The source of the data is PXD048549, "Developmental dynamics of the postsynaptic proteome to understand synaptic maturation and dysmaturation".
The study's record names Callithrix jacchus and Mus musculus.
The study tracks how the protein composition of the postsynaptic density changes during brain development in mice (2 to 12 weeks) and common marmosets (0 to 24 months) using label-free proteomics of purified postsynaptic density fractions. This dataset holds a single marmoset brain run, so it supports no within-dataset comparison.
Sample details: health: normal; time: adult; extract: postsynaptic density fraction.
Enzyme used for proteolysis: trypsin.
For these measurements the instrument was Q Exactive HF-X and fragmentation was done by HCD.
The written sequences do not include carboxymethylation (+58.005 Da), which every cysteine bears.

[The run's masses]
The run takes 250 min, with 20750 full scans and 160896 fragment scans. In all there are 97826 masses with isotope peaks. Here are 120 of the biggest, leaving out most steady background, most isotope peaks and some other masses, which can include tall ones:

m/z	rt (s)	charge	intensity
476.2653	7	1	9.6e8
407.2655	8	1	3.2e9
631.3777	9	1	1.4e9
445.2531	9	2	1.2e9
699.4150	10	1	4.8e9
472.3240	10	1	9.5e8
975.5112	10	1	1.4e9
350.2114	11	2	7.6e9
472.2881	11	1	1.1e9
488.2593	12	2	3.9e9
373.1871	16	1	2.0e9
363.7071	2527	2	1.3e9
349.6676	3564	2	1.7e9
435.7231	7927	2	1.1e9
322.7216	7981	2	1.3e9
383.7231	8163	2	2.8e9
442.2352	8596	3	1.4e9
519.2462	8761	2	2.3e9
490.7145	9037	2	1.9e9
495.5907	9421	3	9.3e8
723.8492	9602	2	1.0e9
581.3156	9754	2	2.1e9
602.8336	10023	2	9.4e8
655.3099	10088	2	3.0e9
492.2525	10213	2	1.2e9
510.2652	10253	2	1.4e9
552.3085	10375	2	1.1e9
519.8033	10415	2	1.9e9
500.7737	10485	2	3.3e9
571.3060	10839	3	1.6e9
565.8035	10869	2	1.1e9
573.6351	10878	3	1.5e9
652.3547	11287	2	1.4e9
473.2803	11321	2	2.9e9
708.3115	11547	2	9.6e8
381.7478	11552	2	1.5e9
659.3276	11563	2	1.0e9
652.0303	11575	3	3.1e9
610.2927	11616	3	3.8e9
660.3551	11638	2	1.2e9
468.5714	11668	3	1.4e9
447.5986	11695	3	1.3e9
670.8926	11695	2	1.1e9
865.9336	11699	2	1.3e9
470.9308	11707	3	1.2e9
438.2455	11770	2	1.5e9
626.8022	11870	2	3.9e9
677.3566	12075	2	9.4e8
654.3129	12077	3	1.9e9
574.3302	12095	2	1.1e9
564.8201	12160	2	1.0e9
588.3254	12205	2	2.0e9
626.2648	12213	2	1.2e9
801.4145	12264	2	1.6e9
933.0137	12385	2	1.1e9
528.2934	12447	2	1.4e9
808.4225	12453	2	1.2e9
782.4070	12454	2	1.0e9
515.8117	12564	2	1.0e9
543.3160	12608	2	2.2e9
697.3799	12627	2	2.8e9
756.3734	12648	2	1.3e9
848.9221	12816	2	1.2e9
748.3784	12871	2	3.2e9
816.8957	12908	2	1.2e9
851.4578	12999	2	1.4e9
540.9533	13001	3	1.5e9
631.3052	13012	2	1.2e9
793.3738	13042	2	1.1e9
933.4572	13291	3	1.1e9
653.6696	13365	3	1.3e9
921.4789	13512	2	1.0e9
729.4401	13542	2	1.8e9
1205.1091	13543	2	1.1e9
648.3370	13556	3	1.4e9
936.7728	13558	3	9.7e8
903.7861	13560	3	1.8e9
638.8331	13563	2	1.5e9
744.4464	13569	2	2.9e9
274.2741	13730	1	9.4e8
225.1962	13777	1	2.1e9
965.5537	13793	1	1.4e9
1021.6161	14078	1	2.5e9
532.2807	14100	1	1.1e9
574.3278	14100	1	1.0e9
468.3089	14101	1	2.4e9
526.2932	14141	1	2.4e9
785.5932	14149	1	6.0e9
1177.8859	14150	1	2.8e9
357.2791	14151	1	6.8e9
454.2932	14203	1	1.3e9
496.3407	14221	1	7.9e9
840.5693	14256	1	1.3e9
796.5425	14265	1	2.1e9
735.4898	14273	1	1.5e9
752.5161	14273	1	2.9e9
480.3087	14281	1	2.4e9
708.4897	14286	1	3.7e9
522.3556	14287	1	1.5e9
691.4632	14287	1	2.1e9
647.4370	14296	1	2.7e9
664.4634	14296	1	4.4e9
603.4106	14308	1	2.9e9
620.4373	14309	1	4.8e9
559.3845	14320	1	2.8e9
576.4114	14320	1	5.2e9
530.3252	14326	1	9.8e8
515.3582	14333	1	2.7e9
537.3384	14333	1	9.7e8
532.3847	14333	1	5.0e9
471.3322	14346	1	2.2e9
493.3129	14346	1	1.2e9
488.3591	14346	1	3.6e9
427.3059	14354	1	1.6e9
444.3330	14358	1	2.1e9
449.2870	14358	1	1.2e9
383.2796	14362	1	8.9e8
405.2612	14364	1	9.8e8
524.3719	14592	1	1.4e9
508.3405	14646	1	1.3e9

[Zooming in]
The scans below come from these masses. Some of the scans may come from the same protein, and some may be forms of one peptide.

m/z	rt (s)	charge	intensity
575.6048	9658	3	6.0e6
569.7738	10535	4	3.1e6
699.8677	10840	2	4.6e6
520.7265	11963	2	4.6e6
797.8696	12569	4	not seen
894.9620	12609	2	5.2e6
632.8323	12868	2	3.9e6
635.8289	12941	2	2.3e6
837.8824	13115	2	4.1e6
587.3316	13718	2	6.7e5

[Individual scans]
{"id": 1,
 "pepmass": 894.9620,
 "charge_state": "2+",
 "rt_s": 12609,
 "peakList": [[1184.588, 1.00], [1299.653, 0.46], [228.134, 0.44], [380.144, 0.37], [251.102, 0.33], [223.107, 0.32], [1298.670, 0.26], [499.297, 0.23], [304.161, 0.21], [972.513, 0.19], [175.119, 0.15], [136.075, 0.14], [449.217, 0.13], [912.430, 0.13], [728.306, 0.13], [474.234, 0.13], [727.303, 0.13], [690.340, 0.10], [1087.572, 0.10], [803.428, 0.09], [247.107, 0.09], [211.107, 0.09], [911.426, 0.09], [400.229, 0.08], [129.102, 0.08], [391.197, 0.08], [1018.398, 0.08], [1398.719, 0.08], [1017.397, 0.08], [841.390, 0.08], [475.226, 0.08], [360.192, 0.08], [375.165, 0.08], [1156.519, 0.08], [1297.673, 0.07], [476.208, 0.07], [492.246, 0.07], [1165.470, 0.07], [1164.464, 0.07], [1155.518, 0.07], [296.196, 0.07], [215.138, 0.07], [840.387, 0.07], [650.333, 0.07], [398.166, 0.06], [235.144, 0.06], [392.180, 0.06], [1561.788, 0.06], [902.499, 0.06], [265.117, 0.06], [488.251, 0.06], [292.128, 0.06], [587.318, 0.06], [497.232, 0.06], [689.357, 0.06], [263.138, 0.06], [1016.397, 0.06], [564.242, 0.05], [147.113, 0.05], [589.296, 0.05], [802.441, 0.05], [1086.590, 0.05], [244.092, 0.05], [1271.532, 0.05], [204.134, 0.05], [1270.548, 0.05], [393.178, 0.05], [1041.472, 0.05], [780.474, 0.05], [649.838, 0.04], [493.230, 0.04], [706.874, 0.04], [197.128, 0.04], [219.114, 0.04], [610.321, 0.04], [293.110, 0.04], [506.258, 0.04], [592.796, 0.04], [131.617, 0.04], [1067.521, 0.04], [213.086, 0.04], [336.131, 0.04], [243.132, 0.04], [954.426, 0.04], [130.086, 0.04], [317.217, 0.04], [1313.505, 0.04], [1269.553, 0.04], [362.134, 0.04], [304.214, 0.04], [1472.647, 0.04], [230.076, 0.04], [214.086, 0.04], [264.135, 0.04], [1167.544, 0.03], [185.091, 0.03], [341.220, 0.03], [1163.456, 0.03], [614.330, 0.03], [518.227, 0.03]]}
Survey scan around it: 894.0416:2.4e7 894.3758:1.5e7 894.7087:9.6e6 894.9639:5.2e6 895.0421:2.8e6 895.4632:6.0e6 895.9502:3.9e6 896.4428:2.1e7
Suggested sequence: VQYTLPDGSTLDVGPAR 99%
Fragment matches: {"Y immonium": 136.075, "y1": 175.119, "b2-17": 211.107, "b2": 228.134, "QYT-18 internal": 375.165, "b3": 391.197, "QYT internal": 393.178, "y4": 400.229, "b4-18": 474.234, "b4": 492.246, "y5": 499.297, "QYTL internal": 506.258, "b5-18": 587.318, "y12^2+": 592.796, "y6": 614.330, "y10": 972.513, "y12": 1184.588, "y13": 1297.673, "y14": 1398.719, "y15": 1561.788}

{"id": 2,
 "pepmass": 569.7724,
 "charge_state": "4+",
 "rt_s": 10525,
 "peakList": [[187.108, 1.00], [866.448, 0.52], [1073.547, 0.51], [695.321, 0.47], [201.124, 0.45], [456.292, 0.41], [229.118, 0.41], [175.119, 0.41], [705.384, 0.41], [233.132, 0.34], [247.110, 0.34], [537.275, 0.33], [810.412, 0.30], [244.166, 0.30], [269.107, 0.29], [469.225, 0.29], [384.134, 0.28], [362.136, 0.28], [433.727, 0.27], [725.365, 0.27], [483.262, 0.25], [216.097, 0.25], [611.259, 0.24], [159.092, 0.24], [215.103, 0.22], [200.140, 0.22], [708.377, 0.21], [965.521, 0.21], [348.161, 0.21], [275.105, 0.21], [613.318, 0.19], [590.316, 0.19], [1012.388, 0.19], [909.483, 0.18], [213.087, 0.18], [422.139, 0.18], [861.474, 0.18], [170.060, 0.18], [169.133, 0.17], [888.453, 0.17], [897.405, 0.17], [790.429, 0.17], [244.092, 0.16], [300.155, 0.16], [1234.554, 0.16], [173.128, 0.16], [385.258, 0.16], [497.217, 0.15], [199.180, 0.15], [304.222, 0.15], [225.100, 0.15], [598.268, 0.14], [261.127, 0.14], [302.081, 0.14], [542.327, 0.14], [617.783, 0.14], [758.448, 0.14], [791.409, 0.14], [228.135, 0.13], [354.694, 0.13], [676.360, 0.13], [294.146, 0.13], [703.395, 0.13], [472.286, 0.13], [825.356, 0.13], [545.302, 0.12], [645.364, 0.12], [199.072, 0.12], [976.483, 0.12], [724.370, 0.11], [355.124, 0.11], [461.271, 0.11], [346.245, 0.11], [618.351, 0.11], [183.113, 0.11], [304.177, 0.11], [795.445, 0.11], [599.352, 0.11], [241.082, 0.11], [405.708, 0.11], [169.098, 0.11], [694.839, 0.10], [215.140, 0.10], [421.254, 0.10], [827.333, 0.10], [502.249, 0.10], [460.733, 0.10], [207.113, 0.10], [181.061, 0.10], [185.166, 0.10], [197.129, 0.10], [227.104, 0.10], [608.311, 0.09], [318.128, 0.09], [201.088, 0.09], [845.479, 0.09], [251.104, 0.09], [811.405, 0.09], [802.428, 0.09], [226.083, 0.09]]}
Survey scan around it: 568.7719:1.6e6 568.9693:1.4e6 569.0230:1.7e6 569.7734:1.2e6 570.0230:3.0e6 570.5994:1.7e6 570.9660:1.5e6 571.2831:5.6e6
Suggested sequence: MHDLNTDQENLVGTHDAPIR 99%
Fragment matches: {"y1": 175.119, "b2": 269.107, "y6^2+": 354.694, "b3": 384.134, "y3": 385.258, "y8^2+": 433.727, "y4": 456.292, "a4": 469.225, "y9^2+": 483.262, "b4": 497.217, "b5": 611.259, "y6": 708.377, "y7-18": 791.409, "b7": 827.333, "y8": 866.448, "y9": 965.521}
Looks chimeric with: DVM(ox)ICPDASLEDAKK (3+, m/z 570.26): b2 215.103, y3 346.245, b3 362.136, y4 461.271, y5 590.316, y6 703.395, y7 790.429, y10 1073.547, y11 1234.554

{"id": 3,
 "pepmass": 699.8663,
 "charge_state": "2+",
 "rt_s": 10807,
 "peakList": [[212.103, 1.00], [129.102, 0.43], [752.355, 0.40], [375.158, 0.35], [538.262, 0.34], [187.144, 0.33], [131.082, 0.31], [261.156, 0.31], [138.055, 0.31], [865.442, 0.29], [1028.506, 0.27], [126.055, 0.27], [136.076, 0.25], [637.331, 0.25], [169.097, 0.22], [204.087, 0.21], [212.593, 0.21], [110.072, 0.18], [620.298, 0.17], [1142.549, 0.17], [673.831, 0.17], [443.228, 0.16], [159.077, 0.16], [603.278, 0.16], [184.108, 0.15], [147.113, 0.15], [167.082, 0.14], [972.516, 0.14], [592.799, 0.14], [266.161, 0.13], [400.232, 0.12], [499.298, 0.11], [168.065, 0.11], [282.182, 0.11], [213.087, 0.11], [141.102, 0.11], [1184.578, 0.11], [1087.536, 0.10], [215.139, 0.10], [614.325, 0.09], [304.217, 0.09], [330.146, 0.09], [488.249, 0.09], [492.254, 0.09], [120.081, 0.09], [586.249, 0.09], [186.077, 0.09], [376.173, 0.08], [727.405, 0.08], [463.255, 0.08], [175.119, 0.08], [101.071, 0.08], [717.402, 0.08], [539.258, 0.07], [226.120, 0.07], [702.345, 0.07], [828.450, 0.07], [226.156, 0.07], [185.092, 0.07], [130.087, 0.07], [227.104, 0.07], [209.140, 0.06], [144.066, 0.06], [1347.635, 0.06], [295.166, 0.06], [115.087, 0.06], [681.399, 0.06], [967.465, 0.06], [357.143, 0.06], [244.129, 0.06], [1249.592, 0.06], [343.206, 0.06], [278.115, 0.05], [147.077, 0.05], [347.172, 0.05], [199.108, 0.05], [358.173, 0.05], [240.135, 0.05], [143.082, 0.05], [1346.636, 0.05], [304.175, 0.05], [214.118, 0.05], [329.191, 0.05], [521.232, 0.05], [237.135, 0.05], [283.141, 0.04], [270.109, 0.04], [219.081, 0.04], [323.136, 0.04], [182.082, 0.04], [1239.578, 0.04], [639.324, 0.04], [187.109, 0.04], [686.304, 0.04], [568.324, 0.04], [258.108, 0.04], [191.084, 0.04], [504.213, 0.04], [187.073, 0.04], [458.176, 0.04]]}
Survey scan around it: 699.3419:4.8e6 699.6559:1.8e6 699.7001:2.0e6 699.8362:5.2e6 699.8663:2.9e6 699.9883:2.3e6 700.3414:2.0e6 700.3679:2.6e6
Against scan 1, this peptide measures about 390.19 Da lighter. Recurring here: that scan's y1, y4, y5, y6, y10, y12 and y12^2+.
Suggested sequence: TLPDGSTLDVGPAR 90%
Fragment matches: {"y1": 175.119, "a2": 187.144, "b2": 215.139, "y3": 343.206, "y4": 400.232, "y5": 499.298, "y12^2+": 592.799, "y6": 614.325, "y7": 727.405, "y8": 828.450, "y10": 972.516, "y11": 1087.536, "y12": 1184.578}

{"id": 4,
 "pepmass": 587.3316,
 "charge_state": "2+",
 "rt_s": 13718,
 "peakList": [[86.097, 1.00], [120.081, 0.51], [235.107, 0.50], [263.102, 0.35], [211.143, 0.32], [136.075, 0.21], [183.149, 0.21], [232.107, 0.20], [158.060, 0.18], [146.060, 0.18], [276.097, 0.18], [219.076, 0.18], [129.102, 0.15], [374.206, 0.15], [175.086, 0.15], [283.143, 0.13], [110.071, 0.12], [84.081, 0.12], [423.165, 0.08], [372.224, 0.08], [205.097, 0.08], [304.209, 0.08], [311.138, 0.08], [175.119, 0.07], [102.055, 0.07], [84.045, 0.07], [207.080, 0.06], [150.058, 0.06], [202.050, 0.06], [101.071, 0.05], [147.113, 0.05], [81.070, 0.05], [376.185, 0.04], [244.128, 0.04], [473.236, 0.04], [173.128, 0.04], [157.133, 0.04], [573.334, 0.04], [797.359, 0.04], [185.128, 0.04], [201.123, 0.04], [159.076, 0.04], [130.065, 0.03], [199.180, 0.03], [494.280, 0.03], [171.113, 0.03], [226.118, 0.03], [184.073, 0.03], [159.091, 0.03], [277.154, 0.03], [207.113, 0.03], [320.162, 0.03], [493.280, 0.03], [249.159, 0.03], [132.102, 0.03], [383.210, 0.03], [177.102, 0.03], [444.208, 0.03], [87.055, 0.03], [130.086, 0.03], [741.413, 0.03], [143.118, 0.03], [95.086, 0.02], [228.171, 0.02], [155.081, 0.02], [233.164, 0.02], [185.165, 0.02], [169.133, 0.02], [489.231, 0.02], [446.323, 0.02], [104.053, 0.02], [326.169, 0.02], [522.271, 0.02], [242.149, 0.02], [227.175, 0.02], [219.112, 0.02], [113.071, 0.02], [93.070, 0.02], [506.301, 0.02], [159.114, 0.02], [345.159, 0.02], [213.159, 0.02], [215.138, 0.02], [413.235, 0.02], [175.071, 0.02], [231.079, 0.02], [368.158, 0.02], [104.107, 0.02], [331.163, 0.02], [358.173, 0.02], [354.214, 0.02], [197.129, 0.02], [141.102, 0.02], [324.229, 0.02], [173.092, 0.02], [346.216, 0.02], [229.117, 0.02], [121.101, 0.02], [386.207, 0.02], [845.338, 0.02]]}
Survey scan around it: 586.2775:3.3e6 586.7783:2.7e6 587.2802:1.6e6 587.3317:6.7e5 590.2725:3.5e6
Suggested sequence: SLQDIIAILGM 40%; or another sequence or form 60%
Fragment matches: {"Q-17 immonium": 84.045, "L/I immonium": 86.097, "Q immonium": 101.071, "M immonium": 104.053, "y1": 150.058, "a2": 173.128, "b2": 201.123, "y2": 207.080, "y3": 320.162, "b4": 444.208, "b7": 741.413}

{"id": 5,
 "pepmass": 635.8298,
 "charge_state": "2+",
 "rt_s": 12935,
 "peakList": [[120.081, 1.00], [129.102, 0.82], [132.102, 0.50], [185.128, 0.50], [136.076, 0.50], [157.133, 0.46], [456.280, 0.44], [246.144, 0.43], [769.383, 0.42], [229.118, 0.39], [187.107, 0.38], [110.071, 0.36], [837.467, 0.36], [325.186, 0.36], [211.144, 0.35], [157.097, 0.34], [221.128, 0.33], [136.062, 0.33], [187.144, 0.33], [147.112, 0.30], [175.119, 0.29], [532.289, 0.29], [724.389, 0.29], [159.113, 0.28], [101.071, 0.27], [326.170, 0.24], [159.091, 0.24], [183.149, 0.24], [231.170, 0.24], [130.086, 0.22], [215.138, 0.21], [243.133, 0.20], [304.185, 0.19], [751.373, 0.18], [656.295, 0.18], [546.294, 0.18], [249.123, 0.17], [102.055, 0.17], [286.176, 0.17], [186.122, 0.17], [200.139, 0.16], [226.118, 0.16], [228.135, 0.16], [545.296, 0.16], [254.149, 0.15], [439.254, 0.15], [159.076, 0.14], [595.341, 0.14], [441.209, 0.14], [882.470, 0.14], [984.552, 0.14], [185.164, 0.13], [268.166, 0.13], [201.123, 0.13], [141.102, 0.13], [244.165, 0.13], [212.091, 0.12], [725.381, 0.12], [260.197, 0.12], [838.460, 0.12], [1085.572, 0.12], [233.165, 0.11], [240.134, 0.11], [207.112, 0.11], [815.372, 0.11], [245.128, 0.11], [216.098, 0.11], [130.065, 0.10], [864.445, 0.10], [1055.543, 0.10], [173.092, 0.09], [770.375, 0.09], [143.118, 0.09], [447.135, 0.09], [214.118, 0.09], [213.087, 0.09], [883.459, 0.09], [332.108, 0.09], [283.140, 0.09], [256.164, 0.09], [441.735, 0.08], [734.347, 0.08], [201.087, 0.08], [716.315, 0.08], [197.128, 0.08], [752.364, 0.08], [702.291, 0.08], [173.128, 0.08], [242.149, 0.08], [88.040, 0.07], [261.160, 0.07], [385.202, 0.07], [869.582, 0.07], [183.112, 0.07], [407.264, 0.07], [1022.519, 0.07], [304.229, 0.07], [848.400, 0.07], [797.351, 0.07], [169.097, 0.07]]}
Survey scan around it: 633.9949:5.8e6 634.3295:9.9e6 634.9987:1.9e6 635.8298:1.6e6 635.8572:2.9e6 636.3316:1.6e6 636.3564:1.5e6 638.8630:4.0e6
Suggested sequence: not identified

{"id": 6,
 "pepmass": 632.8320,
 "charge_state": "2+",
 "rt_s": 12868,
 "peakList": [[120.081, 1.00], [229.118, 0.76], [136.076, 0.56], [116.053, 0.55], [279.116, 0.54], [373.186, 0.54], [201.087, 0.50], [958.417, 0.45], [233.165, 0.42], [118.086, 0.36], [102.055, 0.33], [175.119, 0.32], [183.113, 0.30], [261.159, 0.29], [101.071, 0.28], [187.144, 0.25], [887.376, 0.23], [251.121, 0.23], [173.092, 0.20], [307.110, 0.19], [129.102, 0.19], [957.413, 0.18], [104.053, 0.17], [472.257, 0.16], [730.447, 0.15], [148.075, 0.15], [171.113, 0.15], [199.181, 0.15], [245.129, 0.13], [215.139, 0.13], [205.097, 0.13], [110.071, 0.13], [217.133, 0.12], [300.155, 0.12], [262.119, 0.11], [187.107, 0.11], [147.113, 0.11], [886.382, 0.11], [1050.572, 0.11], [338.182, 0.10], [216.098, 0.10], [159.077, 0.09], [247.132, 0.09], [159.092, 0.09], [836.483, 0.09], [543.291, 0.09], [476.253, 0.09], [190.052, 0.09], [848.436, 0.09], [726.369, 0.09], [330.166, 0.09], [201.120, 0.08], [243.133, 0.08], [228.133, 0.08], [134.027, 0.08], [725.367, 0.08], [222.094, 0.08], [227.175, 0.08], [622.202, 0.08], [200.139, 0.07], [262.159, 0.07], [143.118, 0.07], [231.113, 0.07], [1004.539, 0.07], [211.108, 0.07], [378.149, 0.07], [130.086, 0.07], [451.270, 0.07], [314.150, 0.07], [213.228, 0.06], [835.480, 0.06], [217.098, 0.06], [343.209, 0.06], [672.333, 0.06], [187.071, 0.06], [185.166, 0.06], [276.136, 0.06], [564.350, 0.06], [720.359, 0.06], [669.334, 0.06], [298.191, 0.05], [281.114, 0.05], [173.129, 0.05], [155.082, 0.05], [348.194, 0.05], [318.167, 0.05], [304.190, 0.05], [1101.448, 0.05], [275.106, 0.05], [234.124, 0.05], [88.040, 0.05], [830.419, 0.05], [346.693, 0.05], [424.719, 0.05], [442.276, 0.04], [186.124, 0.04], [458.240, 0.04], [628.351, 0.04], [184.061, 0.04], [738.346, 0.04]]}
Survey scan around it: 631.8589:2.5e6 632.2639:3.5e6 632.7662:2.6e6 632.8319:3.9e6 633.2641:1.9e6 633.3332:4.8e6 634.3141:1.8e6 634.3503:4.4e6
Suggested sequence: FLSQPFQVAEV 99%
Fragment matches: {"Q immonium": 101.071, "E immonium": 102.055, "y1": 118.086, "F immonium": 120.081, "y2-18": 229.118, "a2": 233.165, "y2": 247.132, "b2": 261.159, "y3-18": 300.155, "y3": 318.167, "b3": 348.194, "QPF internal": 373.186, "b4-18": 458.240, "PFQV internal": 472.257, "b4": 476.253, "PFQVA internal": 543.291, "b6": 720.359, "b7-18": 830.419, "b7": 848.436}

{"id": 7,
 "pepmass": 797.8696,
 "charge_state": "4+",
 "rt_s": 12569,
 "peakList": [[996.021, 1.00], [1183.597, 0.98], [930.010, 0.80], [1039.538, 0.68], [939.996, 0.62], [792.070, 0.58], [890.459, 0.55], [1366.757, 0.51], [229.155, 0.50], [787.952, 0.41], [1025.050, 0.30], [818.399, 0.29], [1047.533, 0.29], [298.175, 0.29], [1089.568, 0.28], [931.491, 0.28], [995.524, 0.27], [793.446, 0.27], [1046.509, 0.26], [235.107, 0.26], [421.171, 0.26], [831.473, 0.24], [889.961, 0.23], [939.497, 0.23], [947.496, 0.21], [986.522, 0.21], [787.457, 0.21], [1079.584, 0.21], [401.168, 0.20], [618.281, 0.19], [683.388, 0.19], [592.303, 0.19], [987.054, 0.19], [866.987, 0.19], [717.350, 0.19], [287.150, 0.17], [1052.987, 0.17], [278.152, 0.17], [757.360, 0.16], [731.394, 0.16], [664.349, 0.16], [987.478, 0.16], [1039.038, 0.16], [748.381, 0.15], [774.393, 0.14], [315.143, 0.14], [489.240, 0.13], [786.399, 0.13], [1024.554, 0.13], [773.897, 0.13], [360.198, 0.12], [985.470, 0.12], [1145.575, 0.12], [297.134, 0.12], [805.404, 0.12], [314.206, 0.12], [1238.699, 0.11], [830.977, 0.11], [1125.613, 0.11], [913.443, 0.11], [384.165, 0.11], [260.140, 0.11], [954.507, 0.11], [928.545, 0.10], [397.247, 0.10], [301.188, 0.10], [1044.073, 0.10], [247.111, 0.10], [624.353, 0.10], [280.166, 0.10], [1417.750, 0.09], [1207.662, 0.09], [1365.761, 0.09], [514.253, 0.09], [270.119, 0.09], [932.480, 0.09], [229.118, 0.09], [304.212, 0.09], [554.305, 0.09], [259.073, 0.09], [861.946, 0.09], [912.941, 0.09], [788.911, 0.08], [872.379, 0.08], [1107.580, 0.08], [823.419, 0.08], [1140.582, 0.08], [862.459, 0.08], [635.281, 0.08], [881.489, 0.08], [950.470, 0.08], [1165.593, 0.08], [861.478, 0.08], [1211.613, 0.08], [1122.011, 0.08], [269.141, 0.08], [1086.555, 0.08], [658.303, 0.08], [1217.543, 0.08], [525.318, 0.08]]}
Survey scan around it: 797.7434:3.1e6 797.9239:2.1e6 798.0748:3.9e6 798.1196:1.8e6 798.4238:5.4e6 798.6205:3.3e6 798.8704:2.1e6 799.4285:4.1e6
Suggested sequence: YQHTGAVLDCAFYDPTHAWSGGLDHQLK 90%
Fragment matches: {"y4": 525.318, "b6": 658.303, "b7": 757.360, "y14^2+": 773.897, "y14^2+ iso1": 774.393, "y16^2+": 912.941, "y16^2+ iso1": 913.443, "y9": 954.507, "b9": 985.470, "y10": 1140.582, "y11": 1211.613, "b11": 1217.543}

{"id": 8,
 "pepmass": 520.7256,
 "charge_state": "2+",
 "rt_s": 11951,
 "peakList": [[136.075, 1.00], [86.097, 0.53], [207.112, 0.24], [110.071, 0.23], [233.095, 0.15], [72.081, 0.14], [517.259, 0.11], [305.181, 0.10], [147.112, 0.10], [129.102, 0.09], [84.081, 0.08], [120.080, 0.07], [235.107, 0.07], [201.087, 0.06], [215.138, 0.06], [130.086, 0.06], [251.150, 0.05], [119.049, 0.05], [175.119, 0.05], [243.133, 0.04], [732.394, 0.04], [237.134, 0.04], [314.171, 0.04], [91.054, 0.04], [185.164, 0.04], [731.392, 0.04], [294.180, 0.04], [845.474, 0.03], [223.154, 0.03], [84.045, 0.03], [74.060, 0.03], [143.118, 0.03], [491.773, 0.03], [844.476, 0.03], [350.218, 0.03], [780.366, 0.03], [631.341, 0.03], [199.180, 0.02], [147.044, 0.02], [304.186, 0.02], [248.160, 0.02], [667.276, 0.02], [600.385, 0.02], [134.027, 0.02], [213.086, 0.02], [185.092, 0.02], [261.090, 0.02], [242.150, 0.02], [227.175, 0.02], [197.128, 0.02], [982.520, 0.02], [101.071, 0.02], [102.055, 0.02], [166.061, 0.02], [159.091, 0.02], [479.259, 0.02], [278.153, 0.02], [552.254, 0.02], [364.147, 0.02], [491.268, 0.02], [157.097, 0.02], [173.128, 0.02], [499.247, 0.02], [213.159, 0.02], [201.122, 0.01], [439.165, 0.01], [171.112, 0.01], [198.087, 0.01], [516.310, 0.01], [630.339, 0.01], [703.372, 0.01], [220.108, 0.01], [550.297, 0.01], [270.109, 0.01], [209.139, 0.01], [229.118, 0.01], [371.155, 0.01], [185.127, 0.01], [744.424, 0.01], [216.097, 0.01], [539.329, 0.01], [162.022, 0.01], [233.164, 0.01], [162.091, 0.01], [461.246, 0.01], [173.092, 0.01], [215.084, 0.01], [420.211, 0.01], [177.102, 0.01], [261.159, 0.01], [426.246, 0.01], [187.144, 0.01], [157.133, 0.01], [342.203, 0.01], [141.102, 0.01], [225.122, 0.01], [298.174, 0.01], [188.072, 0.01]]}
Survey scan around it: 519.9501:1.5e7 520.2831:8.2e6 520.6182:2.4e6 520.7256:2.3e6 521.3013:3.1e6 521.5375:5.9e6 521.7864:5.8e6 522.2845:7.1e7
Suggested sequence: CVIDICMK 99%
Fragment matches: {"V immonium": 72.081, "K-17 immonium": 84.081, "L/I immonium": 86.097, "y1-18": 129.102, "y1-17": 130.086, "a1": 134.027, "y1": 147.112, "a2": 233.095, "b2": 261.090, "y2": 278.153, "IDI internal": 342.203, "y3": 439.165, "y4": 552.254, "y5": 667.276, "y6": 780.366}
Looks chimeric with: SPLLDIVER (2+, m/z 521.30): y1 175.119, b2 185.092, b3 298.174, y4 516.310, y5 631.341, y6 744.424

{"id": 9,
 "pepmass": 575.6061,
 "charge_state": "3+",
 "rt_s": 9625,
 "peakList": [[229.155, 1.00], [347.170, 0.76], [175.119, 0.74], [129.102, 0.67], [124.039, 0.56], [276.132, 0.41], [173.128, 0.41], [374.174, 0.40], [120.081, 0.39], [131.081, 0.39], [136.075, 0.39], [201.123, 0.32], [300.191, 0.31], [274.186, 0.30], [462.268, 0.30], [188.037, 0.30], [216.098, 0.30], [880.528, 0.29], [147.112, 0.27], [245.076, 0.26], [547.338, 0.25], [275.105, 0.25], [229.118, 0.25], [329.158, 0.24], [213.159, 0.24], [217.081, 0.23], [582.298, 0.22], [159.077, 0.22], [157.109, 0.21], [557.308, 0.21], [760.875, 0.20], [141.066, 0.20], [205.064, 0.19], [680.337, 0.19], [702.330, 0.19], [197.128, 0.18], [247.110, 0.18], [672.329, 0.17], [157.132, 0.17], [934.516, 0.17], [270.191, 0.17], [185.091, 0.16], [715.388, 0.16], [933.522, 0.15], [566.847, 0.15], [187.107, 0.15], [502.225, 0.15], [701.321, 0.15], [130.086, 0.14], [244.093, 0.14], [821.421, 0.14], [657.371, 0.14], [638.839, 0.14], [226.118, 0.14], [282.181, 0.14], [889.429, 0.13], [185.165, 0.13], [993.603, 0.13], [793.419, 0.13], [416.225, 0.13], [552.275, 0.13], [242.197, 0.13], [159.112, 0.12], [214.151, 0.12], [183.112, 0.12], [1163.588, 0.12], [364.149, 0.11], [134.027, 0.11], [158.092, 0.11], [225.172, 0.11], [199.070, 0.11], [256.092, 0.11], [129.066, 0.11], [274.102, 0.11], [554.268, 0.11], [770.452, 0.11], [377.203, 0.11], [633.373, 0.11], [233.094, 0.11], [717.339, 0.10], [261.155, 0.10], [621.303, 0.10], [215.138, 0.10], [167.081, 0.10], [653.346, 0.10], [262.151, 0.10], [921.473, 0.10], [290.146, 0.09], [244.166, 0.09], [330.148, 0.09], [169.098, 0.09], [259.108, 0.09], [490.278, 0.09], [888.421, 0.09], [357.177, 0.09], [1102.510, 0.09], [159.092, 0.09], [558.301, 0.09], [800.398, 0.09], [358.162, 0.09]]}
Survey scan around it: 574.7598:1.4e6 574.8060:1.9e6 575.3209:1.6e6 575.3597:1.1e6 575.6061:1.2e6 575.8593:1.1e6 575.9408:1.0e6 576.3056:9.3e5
Suggested sequence: GM(ox)DELSEEDKLTVSR 75%; or another sequence or form 25%
Fragment matches: {"b2-64": 141.066, "y1-18": 157.109, "y1-17": 158.092, "y1": 175.119, "b2": 205.064, "b3-64": 256.092, "y2": 262.151, "y4": 462.268, "p-64^3+": 554.268, "y10^2+": 582.298, "y11^2+": 638.839, "y13^2+": 760.875, "y10": 1163.588}

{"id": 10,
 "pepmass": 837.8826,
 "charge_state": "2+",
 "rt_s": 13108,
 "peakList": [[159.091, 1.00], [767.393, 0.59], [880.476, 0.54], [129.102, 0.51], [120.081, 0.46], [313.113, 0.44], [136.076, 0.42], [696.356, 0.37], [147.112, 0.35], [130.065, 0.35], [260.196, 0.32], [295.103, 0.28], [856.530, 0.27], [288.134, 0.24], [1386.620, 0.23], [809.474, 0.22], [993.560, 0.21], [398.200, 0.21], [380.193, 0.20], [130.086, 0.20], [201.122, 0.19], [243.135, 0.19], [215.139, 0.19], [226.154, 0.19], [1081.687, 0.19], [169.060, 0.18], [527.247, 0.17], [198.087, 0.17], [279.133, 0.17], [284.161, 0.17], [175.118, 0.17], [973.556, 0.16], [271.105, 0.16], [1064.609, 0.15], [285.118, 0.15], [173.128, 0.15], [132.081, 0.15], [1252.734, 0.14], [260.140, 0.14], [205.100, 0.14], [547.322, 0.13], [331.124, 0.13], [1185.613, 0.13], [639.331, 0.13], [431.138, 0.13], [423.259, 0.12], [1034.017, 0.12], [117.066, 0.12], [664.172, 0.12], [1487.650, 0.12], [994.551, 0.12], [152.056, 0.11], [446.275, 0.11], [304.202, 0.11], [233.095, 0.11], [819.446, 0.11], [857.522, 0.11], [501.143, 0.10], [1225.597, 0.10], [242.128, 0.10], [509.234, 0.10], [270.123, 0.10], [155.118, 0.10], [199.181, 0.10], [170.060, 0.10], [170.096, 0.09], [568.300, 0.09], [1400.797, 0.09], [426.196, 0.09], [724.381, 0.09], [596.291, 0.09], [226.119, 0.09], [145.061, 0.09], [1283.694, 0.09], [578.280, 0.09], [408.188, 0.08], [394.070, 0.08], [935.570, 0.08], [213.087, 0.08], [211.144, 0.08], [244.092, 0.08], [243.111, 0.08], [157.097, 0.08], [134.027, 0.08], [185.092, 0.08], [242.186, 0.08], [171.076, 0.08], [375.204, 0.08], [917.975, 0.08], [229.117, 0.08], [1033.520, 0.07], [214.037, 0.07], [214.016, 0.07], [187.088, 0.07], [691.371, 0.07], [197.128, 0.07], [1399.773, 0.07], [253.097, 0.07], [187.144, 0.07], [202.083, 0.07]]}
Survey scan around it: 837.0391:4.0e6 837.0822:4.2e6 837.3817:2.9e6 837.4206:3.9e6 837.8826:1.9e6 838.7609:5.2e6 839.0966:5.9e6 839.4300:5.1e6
Suggested sequence: WTCCALLAGSEYLK via the M+1 peak 99%
Fragment matches: {"y1-18": 129.102, "y1-17": 130.086, "Y immonium": 136.076, "y1": 147.112, "W immonium": 159.091, "y2-18": 242.186, "a2": 260.140, "y2": 260.196, "b2-18": 270.123, "b2": 288.134, "CCA internal": 394.070, "y3": 423.259, "b3-18": 431.138, "y5": 639.331, "y6": 696.356, "y7": 767.393, "y8": 880.476, "y9": 993.560, "y11": 1225.597, "y12": 1386.620}

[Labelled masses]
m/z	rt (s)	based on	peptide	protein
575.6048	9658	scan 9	GM(ox)DELSEEDKLTVSR (uncertain)	ATP synthase subunit beta (F7E965), if the peptide is right
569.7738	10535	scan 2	MHDLNTDQENLVGTHDAPIR	Bub3
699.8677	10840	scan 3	TLPDGSTLDVGPAR	Actr1b
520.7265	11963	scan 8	CVIDICMK	EIF3D
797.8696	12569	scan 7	YQHTGAVLDCAFYDPTHAWSGGLDHQLK	Bub3
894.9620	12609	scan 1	VQYTLPDGSTLDVGPAR	Actr1b
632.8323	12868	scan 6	FLSQPFQVAEV	ATP synthase subunit beta (F7E965)
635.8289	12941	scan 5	unknown	-
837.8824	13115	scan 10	WTCCALLAGSEYLK via the M+1 peak	EIF3D
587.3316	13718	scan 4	SLQDIIAILGM (only a guess)	ATP synthase subunit beta (F7E965), if the peptide is right

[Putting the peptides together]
- Scans 1 and 3: 2 peptides of Beta-centractin (Actr1b, Q8R5C5, Mus musculus). These scans cover residues 239-255 of its 376 residues.
- Scans 2 and 7: 2 peptides of Mitotic checkpoint protein BUB3 (Bub3, Q9WVA3, Mus musculus). These scans cover residues 53-100 of its 326 residues.
- Scans 8 and 10: 2 peptides of Eukaryotic translation initiation factor 3 subunit D (EIF3D, F7CC89). These scans cover residues 436-449 and 494-501 of its 549 residues.